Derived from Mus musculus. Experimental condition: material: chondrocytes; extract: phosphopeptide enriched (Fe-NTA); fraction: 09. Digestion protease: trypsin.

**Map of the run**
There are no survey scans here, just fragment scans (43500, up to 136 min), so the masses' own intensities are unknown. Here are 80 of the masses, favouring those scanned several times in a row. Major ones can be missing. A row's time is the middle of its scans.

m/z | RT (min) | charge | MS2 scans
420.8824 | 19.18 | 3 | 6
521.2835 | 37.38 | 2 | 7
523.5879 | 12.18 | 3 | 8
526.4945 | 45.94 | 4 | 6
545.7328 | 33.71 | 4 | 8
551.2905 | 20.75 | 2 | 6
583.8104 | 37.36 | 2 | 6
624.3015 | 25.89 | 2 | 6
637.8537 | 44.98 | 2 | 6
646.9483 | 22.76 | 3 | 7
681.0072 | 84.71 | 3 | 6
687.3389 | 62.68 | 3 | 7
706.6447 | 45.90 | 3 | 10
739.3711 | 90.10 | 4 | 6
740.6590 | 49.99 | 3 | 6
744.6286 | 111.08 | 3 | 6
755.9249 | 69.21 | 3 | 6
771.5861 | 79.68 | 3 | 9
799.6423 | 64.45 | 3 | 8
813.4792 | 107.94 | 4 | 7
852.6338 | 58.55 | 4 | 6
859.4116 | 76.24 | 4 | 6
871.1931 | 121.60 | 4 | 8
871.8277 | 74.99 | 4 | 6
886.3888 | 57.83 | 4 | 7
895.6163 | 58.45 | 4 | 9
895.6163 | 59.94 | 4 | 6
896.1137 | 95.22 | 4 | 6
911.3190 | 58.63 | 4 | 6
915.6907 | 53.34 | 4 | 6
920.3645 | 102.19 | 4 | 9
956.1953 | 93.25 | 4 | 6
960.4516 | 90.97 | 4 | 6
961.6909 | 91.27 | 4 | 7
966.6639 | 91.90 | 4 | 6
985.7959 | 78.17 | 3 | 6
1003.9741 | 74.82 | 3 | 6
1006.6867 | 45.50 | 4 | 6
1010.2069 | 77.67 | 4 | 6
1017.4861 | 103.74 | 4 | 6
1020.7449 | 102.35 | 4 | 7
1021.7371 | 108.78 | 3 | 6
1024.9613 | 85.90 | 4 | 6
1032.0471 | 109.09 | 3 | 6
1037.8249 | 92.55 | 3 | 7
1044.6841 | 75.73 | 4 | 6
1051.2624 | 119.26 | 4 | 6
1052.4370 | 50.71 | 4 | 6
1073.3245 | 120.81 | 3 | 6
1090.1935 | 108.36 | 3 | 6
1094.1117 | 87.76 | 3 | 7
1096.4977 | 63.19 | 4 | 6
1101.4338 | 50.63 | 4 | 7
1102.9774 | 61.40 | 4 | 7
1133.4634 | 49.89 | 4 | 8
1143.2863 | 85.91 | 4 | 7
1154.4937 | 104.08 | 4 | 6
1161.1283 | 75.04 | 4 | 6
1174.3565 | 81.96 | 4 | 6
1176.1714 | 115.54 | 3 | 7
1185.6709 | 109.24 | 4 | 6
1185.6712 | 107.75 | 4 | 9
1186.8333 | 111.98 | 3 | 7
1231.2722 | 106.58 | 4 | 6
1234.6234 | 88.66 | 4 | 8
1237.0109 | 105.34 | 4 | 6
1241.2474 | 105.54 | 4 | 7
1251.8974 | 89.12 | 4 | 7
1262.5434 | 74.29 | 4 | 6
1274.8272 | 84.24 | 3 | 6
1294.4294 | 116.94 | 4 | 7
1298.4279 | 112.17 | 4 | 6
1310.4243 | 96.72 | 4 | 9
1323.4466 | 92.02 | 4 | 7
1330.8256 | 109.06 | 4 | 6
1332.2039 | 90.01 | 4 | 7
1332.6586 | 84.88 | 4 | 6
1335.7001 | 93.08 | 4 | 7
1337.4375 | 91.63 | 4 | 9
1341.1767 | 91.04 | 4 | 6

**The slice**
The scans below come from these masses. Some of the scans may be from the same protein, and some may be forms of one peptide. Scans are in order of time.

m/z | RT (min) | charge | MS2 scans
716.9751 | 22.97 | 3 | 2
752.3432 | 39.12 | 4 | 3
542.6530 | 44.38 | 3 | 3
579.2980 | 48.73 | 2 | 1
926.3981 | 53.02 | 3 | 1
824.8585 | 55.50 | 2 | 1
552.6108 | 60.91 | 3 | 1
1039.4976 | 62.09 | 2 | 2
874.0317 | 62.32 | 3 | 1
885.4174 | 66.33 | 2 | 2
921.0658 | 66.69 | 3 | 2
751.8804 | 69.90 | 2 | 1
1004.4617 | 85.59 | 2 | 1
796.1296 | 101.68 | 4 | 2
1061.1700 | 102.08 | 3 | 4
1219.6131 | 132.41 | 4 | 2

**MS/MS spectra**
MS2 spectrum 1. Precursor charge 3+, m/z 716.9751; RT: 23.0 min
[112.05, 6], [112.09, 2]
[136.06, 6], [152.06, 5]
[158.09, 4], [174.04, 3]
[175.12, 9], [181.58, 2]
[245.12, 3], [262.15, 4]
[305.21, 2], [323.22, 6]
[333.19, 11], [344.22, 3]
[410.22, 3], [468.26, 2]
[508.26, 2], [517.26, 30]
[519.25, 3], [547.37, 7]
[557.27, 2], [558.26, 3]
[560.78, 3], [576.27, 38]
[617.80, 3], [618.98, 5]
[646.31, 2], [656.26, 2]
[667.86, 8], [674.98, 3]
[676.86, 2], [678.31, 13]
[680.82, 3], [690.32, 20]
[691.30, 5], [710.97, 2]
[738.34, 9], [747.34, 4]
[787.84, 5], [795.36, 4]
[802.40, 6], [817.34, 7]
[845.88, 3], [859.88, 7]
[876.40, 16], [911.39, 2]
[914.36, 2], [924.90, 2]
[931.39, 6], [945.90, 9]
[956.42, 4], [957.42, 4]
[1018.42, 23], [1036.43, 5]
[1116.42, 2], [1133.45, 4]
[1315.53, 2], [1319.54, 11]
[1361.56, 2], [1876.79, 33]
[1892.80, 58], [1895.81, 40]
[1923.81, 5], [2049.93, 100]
Assigned peaks: y1 at 175.12, y2 at 262.15, y3 at 333.19, y5 at 519.25, y6 at 576.27, y7 at 691.30, b5^2 at 410.22, b7^2 at 517.26, b8^2 at 560.78, b9^2 at 617.80, b10^2 at 646.31, y1-NH3 at 158.09, y2-NH3 at 245.12, y6-H2O at 558.26, y9-H3PO4 at 817.34, y10-H3PO4 at 931.39, y11-H3PO4 at 1018.42, y12-H3PO4 at 1133.45, y14-H3PO4 at 1361.56, y16-H3PO4^2 at 787.84, b5-NH3 at 802.40, b7-H2O^2 at 508.26, b11-H3PO4^2 at 680.82, b12-H3PO4^2 at 738.34, b14-H3PO4^2 at 795.36, b15-H3PO4^2 at 859.88, p-H2O^3 at 710.97, immonium R-NH3 at 112.09, cleaved tag at 305.21
Candidates:
1. (+304.21)-GDRGEVDSNGS(+79.97)DGGEASR - firm
From: Lysine-specific demethylase 3B (Kdm3b, Q6ZPY7)

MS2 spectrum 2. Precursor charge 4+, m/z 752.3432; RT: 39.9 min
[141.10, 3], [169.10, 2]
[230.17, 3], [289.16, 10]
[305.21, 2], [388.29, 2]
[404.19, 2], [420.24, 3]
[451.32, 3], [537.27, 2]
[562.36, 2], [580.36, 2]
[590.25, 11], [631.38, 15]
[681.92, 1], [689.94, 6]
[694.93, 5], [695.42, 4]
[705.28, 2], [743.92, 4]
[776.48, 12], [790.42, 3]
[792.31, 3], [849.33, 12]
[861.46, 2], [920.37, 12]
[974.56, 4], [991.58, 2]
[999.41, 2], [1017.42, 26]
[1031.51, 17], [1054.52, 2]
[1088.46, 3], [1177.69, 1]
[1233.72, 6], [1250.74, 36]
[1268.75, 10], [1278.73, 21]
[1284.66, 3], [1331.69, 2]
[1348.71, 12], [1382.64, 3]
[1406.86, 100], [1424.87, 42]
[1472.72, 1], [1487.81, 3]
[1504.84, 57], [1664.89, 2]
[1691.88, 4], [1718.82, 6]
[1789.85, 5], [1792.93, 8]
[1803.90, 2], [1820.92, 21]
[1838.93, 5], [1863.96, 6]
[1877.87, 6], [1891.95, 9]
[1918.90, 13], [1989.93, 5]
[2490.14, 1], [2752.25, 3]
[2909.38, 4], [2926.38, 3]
Assigned peaks: y3 at 289.16, y4 at 404.19, y6 at 590.25, y7 at 705.28, y8 at 792.31, y9 at 849.33, y10 at 920.37, y11 at 1017.42, y12 at 1088.46, y20 at 1877.87, b1 at 420.24, b9 at 1382.64, b13 at 1718.82, b14 at 1789.85, b15 at 1918.90, b16 at 1989.93, y11-H2O at 999.41, b7-H3PO4 at 1031.51, b9-H3PO4 at 1284.66, b14-H3PO4 at 1691.88, b15-H3PO4 at 1820.92, b16-H3PO4 at 1891.95, int. PPAAAE at 537.27, cleaved tag at 305.21
Candidates:
1. (+304.21)-DGAERES(+79.97)PRPPAAAEAPAGSDGEDGGR - firm
From: La-related protein 1 (Larp1, Q6ZQ58)

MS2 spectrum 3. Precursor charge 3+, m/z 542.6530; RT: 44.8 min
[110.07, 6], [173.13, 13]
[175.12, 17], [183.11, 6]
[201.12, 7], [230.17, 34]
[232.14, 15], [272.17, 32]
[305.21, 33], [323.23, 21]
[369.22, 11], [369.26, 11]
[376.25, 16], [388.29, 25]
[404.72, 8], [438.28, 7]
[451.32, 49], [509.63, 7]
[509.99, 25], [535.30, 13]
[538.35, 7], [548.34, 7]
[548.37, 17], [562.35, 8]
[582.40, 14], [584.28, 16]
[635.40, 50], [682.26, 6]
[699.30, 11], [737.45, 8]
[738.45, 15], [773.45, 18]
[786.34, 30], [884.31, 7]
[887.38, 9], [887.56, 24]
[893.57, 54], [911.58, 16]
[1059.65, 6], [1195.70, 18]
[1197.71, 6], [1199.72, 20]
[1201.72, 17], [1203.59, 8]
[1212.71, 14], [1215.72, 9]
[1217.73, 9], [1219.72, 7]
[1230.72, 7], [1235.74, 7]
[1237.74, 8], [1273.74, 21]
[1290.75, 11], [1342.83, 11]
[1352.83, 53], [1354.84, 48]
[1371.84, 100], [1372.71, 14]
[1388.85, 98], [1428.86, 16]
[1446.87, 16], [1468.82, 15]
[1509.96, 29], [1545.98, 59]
Assigned peaks: no assignments
Candidates: unidentified

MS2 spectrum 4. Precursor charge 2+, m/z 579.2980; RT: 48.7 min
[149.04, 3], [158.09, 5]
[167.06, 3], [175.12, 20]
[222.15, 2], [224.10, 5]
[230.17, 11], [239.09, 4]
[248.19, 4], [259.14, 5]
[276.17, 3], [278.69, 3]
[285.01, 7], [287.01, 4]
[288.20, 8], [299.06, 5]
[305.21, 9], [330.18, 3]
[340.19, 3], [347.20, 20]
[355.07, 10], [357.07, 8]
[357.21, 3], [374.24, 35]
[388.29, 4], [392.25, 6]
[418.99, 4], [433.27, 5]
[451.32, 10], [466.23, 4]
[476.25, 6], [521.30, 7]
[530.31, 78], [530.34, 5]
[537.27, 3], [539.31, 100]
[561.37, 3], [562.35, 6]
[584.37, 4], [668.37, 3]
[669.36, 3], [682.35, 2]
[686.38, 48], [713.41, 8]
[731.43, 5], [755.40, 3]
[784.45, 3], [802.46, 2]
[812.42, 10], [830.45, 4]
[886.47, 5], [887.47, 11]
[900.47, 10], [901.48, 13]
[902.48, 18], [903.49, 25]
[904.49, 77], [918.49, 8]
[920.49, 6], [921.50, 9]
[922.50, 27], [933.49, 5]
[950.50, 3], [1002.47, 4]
Assigned peaks: y1 at 175.12, y2 at 276.17, y3 at 347.20, y4 at 476.25, y6 at 686.38, b3 at 682.35, y1-NH3 at 158.09, y2-NH3 at 259.14, y3-NH3 at 330.18, y6-H2O at 668.37, y6-NH3 at 669.36, b3-H3PO4 at 584.37, b4-H3PO4 at 713.41, b5-H3PO4 at 784.45, p-H3PO4^2 at 530.31, int. PLE at 340.19, cleaved tag at 305.21
Candidates:
1. (+304.21)-S(+79.97)PLEATR - firm
From: Zinc finger protein 592 (Znf592, Q8BHZ4)

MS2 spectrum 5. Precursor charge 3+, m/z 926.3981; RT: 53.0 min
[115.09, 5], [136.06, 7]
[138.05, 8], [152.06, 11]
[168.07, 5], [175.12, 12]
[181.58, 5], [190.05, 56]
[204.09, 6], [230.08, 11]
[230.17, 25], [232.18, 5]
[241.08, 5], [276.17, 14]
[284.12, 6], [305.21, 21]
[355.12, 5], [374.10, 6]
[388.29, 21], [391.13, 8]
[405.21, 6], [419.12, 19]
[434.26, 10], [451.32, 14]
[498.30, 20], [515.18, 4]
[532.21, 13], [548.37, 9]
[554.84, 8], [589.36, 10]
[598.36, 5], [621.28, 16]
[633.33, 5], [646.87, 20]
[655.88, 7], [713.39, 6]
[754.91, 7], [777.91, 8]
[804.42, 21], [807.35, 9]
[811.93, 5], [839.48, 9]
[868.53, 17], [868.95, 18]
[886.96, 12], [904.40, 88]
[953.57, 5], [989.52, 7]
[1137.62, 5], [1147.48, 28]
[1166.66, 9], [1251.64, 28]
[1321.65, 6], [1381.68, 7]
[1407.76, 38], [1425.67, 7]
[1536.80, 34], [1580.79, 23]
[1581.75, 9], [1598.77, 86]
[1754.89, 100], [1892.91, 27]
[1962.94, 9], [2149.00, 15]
Assigned peaks: y1 at 175.12, y2 at 276.17, y3 at 405.21, y5 at 621.28, y7 at 807.35, y8 at 904.40, y11 at 1147.48, y15 at 1892.91, b1 at 190.05, b3 at 419.12, b4 at 532.21, b2-CH4SO at 241.08, b3-CH4SO at 355.12, b4-NH3 at 515.18, a3 at 391.13, int. GEP at 284.12, cleaved tag at 305.21
Candidates:
1. (+42.01)-M(+15.99)DNLGES(+79.97)PTDK(+304.21)GGEPGESEETR - good
From: Transcription initiation factor TFIID subunit 11 (Taf11, Q99JX1)

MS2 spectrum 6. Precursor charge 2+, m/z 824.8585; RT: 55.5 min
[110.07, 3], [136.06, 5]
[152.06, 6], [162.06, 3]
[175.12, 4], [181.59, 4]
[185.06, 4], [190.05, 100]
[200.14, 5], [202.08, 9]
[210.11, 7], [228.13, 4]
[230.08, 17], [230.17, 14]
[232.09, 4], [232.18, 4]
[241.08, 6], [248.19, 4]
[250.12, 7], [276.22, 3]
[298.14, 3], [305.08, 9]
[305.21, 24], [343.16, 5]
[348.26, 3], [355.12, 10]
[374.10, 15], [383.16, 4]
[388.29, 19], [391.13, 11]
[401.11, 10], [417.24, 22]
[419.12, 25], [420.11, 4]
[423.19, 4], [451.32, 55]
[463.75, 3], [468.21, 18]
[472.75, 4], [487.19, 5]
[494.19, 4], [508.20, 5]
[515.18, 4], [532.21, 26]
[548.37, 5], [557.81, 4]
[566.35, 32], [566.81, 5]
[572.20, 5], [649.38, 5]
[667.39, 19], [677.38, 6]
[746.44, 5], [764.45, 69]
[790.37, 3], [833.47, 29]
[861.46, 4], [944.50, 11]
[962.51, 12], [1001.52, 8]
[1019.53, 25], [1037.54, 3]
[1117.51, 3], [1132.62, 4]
Relative to scan 5, the neutral mass is about 1128.47 Da lighter. The peaks in common include scan 5's b1, b3 and b4. Shifted by that mass: scan 5's y15 to 764.45 (y4 here).
Assigned peaks: y1 at 451.32, y2 at 566.35, y3 at 667.39, y4 at 764.45, y7 at 1117.51, b1 at 190.05, b2 at 305.08, b3 at 419.12, b4 at 532.21, y3-H2O at 649.38, y4-H2O at 746.44, y5-H3PO4 at 833.47, y5-H3PO4^2 at 417.24, y6-H3PO4 at 962.51, y7-H3PO4 at 1019.53, y8-H3PO4 at 1132.62, y8-H3PO4^2 at 566.81, b2-CH4SO at 241.08, b3-CH4SO at 355.12, b3-H2O at 401.11, b4-CH4SO at 468.21, b4-NH3 at 515.18, b5-NH3 at 572.20, a1 at 162.06, a3 at 391.13, int. NL-CO at 200.14, int. DN-CO at 202.08, int. NL at 228.13, int. DN at 230.08, int. DNL at 343.16, cleaved tag at 305.21
Candidates:
1. (+42.01)-M(+15.99)DNLGES(+79.97)PTDK(+304.21) - firm
From: Transcription initiation factor TFIID subunit 11 (Taf11, Q99JX1)

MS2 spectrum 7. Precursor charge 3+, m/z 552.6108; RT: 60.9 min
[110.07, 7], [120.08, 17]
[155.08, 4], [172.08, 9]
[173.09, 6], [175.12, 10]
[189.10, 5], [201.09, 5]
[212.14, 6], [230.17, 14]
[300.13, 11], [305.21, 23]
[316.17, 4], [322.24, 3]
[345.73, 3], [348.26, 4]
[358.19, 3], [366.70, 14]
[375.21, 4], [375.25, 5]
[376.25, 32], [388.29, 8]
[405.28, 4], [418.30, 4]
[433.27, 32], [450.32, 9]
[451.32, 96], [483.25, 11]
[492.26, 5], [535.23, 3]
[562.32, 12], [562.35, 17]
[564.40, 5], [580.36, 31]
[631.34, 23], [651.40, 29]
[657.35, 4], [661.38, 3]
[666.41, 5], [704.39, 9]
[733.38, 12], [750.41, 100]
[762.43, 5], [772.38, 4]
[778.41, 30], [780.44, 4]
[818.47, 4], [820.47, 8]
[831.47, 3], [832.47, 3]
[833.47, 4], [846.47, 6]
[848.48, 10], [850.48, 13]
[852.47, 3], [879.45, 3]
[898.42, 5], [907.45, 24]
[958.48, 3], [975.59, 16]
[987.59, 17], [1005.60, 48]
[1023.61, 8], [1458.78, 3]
Assigned peaks: y1 at 451.32, y2 at 580.36, y3 at 651.40, y4 at 780.44, b1 at 433.27, b2 at 562.32, y2-H2O at 562.35, y4-H2O at 762.43, b3-H3PO4 at 631.34, b4-H3PO4 at 778.41, b5-H3PO4 at 907.45, a1 at 405.28, immonium F at 120.08, cleaved tag at 305.21
Candidates:
1. (+304.21)-QES(+79.97)FEAEK(+304.21) - firm
From: Zinc finger protein 592 (Znf592, Q8BHZ4)

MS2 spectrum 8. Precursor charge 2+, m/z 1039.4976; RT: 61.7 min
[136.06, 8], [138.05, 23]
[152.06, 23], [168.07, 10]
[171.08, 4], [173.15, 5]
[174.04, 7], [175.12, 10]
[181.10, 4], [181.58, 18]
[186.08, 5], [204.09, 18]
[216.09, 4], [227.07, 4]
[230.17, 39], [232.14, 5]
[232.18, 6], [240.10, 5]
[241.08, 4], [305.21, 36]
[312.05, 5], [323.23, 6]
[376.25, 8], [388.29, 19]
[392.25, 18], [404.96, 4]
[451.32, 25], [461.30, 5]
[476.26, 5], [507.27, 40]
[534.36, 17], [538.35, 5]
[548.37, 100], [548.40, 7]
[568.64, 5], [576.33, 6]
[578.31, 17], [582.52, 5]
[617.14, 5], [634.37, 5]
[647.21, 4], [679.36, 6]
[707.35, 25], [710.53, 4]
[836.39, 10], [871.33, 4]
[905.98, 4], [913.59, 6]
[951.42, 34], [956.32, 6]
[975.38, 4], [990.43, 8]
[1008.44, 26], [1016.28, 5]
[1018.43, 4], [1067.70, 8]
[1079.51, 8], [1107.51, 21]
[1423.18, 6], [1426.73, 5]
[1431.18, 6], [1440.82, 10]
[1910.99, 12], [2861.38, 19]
Assigned peaks: no assignments
Candidates: not identified

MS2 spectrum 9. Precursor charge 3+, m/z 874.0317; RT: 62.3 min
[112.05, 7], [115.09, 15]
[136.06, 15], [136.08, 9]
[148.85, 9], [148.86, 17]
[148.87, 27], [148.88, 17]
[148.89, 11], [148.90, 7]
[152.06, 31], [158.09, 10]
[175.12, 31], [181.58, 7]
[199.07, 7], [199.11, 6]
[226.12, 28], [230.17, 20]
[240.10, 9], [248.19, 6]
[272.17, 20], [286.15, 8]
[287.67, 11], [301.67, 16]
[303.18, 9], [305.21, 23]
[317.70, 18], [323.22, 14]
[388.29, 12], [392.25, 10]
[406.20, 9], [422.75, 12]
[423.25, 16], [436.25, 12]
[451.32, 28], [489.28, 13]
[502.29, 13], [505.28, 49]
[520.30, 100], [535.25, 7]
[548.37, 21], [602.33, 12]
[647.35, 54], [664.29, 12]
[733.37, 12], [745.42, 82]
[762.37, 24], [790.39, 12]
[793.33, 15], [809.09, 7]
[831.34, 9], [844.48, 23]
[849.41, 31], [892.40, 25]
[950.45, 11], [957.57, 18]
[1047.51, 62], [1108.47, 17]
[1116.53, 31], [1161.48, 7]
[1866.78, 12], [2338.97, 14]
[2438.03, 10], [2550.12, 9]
Assigned peaks: y1 at 175.12, y2 at 303.18, y4 at 489.28, y6 at 647.35, y7 at 762.37, y8 at 849.41, y9 at 950.45, y10 at 1047.51, b1 at 436.25, b4 at 831.34, y1-NH3 at 158.09, y2-NH3 at 286.15, y11-H3PO4 at 1116.53, b2-H3PO4 at 505.28, b3-H3PO4 at 602.33, b4-H3PO4 at 733.37, b5-H3PO4 at 790.39, cleaved tag at 305.21
Candidates:
1. (+304.21)-MS(+79.97)PMGTASGSNS(+79.97)PTSDSASVQR via the M+1 peak - good
2. (+304.21)-MS(+79.97)PMGT(+79.97)ASGSNSPTSDSASVQR via the M+1 peak - speculative
3. (+304.21)-MS(+79.97)PMGTAS(+79.97)GSNSPTSDSASVQR via the M+1 peak - speculative
The peaks do not settle the modification site.
From: AN1-type zinc finger protein 5 (Zfand5, O88878)

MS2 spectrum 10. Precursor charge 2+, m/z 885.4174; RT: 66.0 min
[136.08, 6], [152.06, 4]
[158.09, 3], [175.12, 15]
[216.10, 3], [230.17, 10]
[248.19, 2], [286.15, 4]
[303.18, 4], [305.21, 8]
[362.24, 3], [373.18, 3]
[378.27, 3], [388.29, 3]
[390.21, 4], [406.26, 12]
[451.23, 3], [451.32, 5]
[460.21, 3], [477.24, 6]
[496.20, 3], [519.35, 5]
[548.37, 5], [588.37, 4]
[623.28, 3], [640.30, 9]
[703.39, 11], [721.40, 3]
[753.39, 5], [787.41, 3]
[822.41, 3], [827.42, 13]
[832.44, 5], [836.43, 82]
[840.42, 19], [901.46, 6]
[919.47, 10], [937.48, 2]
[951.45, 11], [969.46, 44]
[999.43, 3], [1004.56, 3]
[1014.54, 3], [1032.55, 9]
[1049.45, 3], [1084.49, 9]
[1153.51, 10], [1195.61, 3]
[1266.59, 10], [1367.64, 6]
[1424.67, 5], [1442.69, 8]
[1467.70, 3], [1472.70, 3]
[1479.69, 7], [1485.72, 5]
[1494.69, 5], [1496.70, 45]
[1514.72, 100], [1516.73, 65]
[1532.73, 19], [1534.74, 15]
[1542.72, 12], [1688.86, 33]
Assigned peaks: y1 at 175.12, y2 at 303.18, y3 at 390.21, y4 at 477.24, y5 at 640.30, y6 at 753.39, y7 at 840.42, y8 at 969.46, y9 at 1084.49, b1 at 406.26, b2 at 519.35, y1-NH3 at 158.09, y2-NH3 at 286.15, y3-NH3 at 373.18, y4-NH3 at 460.21, y5-NH3 at 623.28, y7-H2O at 822.41, y8-H2O at 951.45, y10-H3PO4 at 1153.51, y11-H3PO4 at 1266.59, b3-H3PO4 at 588.37, b4-H3PO4 at 703.39, b5-H3PO4 at 832.44, b6-H3PO4 at 919.47, b6-H2O at 999.43, b7-H3PO4 at 1032.55, b8-H3PO4 at 1195.61, a1 at 378.27, p-H3PO4^2 at 836.43, int. SQ at 216.10, immonium Y at 136.08, cleaved tag at 305.21
Candidates:
1. (+304.21)-TLS(+79.97)DESIYSSQR - firm
From: Signal-induced proliferation-associated 1-like protein 1 (Sipa1l1, Q8C0T5)

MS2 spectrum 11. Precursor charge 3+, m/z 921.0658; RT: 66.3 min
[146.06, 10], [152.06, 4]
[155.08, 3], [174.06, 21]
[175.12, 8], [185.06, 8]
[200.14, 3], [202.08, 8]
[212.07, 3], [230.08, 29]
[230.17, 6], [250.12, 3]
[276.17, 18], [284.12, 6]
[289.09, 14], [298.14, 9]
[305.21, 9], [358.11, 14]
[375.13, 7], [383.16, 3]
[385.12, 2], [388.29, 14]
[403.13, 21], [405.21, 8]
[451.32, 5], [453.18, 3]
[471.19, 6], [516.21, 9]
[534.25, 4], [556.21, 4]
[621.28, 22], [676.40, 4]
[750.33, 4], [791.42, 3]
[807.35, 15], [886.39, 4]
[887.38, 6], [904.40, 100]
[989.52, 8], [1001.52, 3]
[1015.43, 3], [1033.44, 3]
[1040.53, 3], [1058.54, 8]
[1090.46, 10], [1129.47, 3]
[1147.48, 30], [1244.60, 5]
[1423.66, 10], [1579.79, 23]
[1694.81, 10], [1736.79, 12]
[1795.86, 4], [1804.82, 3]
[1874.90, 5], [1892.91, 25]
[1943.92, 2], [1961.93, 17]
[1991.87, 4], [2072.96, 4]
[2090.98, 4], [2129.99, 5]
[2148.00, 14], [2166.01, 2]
Against scan 5, the neutral mass is about 16.00 Da lighter. Recurring here: that scan's y1, y2, y3, y5, y7, y8, y11 and y15. Shifted by that mass: scan 5's b1 to 174.06, b3 to 403.13, b4 to 516.21.
Assigned peaks: y1 at 175.12, y2 at 276.17, y3 at 405.21, y4 at 534.25, y5 at 621.28, y6 at 750.33, y7 at 807.35, y8 at 904.40, y9 at 1033.44, y10 at 1090.46, y11 at 1147.48, y12 at 1579.79, y13 at 1694.81, y14 at 1795.86, y15 at 1892.91, b1 at 174.06, b2 at 289.09, b3 at 403.13, b4 at 516.21, y8-H2O at 886.39, y8-NH3 at 887.38, y9-H2O at 1015.43, y11-H2O at 1129.47, y15-H2O at 1874.90, y16-H3PO4 at 1961.93, y17-H3PO4 at 2090.98, y18-H3PO4 at 2148.00, b3-H2O at 385.12, b5-NH3 at 556.21, a1 at 146.06, a3 at 375.13, int. PG at 155.08, int. DN-CO at 202.08, int. DN at 230.08, int. GEP at 284.12, int. K(+304.21)GGE at 676.40, cleaved tag at 305.21
Candidates:
1. (+42.01)-MDNLGES(+79.97)PTDK(+304.21)GGEPGESEETR - firm
From: Transcription initiation factor TFIID subunit 11 (Taf11, Q99JX1)

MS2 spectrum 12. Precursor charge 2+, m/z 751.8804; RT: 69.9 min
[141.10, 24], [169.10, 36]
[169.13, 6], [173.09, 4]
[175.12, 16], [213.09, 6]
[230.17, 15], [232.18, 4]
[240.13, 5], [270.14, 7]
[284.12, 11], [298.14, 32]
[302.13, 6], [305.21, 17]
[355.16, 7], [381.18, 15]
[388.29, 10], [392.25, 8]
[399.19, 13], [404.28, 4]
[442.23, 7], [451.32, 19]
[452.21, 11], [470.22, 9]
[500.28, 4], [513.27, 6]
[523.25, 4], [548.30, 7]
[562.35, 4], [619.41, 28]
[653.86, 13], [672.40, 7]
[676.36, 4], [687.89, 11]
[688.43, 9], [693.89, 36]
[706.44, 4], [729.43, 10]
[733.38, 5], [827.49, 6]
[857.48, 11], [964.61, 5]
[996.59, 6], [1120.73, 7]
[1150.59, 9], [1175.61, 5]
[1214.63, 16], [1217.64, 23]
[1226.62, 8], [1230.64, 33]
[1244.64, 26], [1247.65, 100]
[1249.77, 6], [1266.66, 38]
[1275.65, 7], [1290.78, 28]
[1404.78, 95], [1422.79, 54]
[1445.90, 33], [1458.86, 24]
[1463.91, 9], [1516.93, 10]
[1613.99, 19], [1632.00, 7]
Assigned peaks: y1 at 175.12, y6 at 672.40, y7 at 729.43, y8 at 857.48, b1 at 392.25, b3-H3PO4 at 548.30, b4-H3PO4 at 676.36, b5-H3PO4 at 733.38, cleaved tag at 305.21
Candidates:
1. (+304.21)-SSS(+79.97)QGPLSSIR - tentative
2. (+304.21)-SS(+79.97)SQGPLSSIR - speculative
The peaks do not settle the modification site.
From: SH3 domain-containing protein 19 (Sh3d19, A0A571BEF4)

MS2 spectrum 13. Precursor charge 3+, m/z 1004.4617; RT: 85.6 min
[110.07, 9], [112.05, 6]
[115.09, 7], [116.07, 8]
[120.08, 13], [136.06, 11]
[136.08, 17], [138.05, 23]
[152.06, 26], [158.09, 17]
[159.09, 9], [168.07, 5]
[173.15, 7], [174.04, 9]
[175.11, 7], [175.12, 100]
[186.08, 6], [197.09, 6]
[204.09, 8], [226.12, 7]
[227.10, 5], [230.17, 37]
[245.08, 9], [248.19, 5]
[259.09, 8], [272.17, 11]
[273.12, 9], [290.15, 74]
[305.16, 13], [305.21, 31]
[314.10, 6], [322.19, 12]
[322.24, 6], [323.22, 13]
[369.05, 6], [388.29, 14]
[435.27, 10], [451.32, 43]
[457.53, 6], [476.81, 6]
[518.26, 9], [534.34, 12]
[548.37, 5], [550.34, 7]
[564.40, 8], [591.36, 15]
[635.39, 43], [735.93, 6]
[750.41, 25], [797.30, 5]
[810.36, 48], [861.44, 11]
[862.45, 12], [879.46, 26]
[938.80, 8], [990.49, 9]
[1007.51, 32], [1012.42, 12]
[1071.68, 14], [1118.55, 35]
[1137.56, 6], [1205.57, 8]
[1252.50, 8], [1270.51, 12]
Assigned peaks: y1 at 175.12, y2 at 290.15, y4 at 518.26, y6 at 810.36, y8 at 1012.42, b3^2 at 476.81, b4^2 at 550.34, y1-NH3 at 158.09, y2-NH3 at 273.12, immonium F at 120.08, immonium Y at 136.08, immonium W at 159.09, cleaved tag at 305.21
Candidates:
1. (+304.21)-K(+304.21)NTFTAWS(+79.97)EEDSDYEIDDR via the M+2 peak - tentative
2. (+304.21)-K(+304.21)NTFT(+79.97)AWSEEDSDYEIDDR via the M+2 peak - tentative
The peaks do not settle the modification site.
From: La-related protein 1 (Larp1, Q6ZQ58)

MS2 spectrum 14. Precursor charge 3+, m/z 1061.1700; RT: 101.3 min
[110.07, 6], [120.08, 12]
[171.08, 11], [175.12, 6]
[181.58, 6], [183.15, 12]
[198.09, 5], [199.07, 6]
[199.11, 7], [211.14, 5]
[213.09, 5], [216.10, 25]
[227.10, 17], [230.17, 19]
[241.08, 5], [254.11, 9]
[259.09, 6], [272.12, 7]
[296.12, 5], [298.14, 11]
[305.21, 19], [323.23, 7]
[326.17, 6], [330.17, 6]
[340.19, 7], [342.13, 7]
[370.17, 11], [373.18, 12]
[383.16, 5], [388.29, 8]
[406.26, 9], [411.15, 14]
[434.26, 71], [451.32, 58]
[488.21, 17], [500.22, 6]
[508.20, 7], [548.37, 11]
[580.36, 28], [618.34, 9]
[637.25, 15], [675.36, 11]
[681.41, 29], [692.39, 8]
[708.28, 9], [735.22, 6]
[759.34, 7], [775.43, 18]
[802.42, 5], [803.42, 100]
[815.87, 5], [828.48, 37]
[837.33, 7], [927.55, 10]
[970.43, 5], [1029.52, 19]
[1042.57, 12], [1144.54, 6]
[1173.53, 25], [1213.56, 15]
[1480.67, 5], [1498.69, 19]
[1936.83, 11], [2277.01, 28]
Assigned peaks: y1 at 451.32, y2 at 580.36, y3 at 681.41, y4 at 828.48, y5 at 927.55, y6 at 1042.57, b1 at 434.26, b3 at 618.34, b4 at 675.36, b5 at 803.42, b7 at 1029.52, b8 at 1144.54, b9-H3PO4 at 1213.56, a1 at 406.26, a5 at 775.43, int. PE-CO at 199.11, int. PE at 227.10, int. TLD at 330.17, int. PED at 342.13, int. PSGQ at 370.17, int. PEDS(+79.97)PE at 735.22, immonium F at 120.08, cleaved tag at 305.21
Candidates:
1. (+304.21)-EPSGQPEDS(+79.97)PEAETSTLDVFTEK(+304.21) - fair
2. (+304.21)-EPSGQPEDSPEAETS(+79.97)TLDVFTEK(+304.21) - speculative
The peaks do not settle the modification site.
From: Phosphofurin acidic cluster sorting protein 2 (Pacs2, Q3V3Q7)

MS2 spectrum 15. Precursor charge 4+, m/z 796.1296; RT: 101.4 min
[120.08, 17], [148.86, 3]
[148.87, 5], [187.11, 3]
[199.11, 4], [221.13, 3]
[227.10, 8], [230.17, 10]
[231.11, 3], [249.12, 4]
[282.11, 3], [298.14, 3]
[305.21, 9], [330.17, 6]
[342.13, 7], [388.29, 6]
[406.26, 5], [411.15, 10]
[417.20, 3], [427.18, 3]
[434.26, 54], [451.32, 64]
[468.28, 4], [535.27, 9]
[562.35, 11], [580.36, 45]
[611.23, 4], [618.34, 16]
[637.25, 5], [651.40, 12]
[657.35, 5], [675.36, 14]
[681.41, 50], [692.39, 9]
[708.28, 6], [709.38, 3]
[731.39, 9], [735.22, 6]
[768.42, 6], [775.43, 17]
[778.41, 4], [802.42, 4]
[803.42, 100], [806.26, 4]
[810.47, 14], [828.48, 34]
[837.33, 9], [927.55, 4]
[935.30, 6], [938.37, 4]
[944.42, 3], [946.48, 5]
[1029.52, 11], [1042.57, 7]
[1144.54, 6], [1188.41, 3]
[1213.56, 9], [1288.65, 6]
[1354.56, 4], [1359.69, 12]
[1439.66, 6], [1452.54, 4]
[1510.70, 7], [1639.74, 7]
Assigned peaks: y1 at 451.32, y2 at 580.36, y3 at 681.41, y4 at 828.48, y5 at 927.55, y6 at 1042.57, b1 at 434.26, b3 at 618.34, b4 at 675.36, b5 at 803.42, b7 at 1029.52, b8 at 1144.54, y2-H2O at 562.35, y4-H2O at 810.47, y11-H2O^2 at 778.41, b4-H2O at 657.35, b9-H3PO4 at 1213.56, b11-H3PO4 at 1439.66, b12-H3PO4 at 1510.70, b13-H3PO4 at 1639.74, a1 at 406.26, a5 at 775.43, int. PE-CO at 199.11, int. FT-CO at 221.13, int. PE at 227.10, int. FT-H2O at 231.11, int. FT at 249.12, int. PEA at 298.14, int. TLD at 330.17, int. PED at 342.13, int. STLD at 417.20, int. PEAE at 427.18, int. PEDS(+79.97)PE at 735.22, immonium F at 120.08, cleaved tag at 305.21
Candidates:
1. (+304.21)-EPSGQPEDS(+79.97)PEAETSTLDVFTEK(+304.21) - good
From: Phosphofurin acidic cluster sorting protein 2 (Pacs2, Q3V3Q7)

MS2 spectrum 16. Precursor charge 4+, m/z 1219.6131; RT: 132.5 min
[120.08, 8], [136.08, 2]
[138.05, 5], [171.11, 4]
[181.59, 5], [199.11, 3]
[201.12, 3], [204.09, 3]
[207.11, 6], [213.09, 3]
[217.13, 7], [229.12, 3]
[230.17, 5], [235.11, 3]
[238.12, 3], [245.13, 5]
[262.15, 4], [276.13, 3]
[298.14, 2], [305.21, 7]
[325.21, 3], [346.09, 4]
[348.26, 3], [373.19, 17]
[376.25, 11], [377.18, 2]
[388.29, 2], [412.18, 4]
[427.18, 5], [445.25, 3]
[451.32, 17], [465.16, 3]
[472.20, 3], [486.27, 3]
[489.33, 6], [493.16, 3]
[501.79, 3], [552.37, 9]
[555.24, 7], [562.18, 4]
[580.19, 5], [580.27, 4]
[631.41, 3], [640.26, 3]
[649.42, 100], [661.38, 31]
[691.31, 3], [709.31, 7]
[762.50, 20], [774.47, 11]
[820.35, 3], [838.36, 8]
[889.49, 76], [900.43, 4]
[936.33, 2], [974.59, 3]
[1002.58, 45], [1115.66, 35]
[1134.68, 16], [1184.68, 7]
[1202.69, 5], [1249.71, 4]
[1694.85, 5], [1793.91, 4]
Assigned peaks: y1 at 451.32, y2 at 552.37, y3 at 649.42, y3^2 at 325.21, y4 at 762.50, y7 at 1134.68, y8 at 1249.71, b1 at 376.25, b2 at 489.33, b4 at 661.38, b5 at 774.47, b6 at 889.49, b7 at 1002.58, b8 at 1115.66, b9 at 1202.69, b13 at 1694.85, b14 at 1793.91, y3-H2O at 631.41, b9-H2O at 1184.68, a1 at 348.26, a7 at 974.59, int. LG at 171.11, int. PT at 199.11, int. IS at 201.12, int. SF-CO at 207.11, int. DP at 213.09, int. PF-CO at 217.13, int. DI at 229.12, int. SF at 235.11, int. PF at 245.13, int. FQ at 276.13, int. PAE at 298.14, int. DDD at 346.09, int. PFQ at 373.19, int. PAEE at 427.18, int. SFDD at 465.16, int. PTGSE at 472.20, int. PFQL at 486.27, int. FDDD at 493.16, immonium F at 120.08, cleaved tag at 305.21
Candidates:
1. (+304.21)-ALGDIDLISFDDDVLPTSGS(+79.97)PAEEPTGSETVLDPFQLPTK(+304.21) - tentative
2. (+304.21)-ALGDIDLISFDDDVLPTS(+79.97)GSPAEEPTGSETVLDPFQLPTK(+304.21) - speculative
3. (+304.21)-ALGDIDLISFDDDVLPTSGSPAEEPTGS(+79.97)ETVLDPFQLPTK(+304.21) - speculative
4. (+304.21)-ALGDIDLISFDDDVLPTSGSPAEEPTGSET(+79.97)VLDPFQLPTK(+304.21) - speculative
The peaks do not settle the modification site.
From: SH3 domain-containing protein 19 (Sh3d19, A0A571BEF4), if the peptide is right

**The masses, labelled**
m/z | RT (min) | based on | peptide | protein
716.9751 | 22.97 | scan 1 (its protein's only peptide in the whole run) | (+304.21)-GDRGEVDSNGS(+79.97)DGGEASR | Kdm3b (rests on one peptide)
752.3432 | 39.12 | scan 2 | (+304.21)-DGAERES(+79.97)PRPPAAAEAPAGSDGEDGGR | Larp1
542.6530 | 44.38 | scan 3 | not assigned | -
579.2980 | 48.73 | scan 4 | (+304.21)-S(+79.97)PLEATR | Znf592
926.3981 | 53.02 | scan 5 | (+42.01)-M(+15.99)DNLGES(+79.97)PTDK(+304.21)GGEPGESEETR | Taf11
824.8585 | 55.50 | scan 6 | (+42.01)-M(+15.99)DNLGES(+79.97)PTDK(+304.21) | Taf11
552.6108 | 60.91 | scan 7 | (+304.21)-QES(+79.97)FEAEK(+304.21) | Znf592
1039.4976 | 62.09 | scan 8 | not assigned | -
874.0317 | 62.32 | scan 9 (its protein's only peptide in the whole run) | (+304.21)-MS(+79.97)PMGTASGSNS(+79.97)PTSDSASVQR via the M+1 peak (site uncertain) | Zfand5 (rests on one peptide)
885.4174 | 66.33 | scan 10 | (+304.21)-TLS(+79.97)DESIYSSQR | Sipa1l1
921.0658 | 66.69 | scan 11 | (+42.01)-MDNLGES(+79.97)PTDK(+304.21)GGEPGESEETR | Taf11
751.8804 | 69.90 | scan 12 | (+304.21)-SSS(+79.97)QGPLSSIR (site uncertain) | Sh3d19
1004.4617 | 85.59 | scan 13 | (+304.21)-K(+304.21)NTFTAWS(+79.97)EEDSDYEIDDR via the M+2 peak (site uncertain) | Larp1
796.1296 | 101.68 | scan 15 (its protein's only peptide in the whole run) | (+304.21)-EPSGQPEDS(+79.97)PEAETSTLDVFTEK(+304.21) | Pacs2 (rests on one peptide)
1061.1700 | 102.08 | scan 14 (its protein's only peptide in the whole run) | (+304.21)-EPSGQPEDS(+79.97)PEAETSTLDVFTEK(+304.21) (site uncertain) | Pacs2 (rests on one peptide)
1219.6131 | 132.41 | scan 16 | (+304.21)-ALGDIDLISFDDDVLPTSGS(+79.97)PAEEPTGSETVLDPFQLPTK(+304.21) (only a guess) | Sh3d19, if the peptide is right

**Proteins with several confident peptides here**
- Scans 2 and 13: 2 peptides of La-related protein 1 (Larp1, Q6ZQ58). These scans cover residues 62-88 and 597-615 of its 1072 residues.
- Scans 4 and 7: 2 peptides of Zinc finger protein 592 (Znf592, Q8BHZ4). These scans cover residues 76-83 and 332-338 of its 1262 residues.
- Scans 5, 6 and 11: 2 peptides of Transcription initiation factor TFIID subunit 11 (Taf11, Q99JX1). These scans cover residues 1-22 of its 211 residues.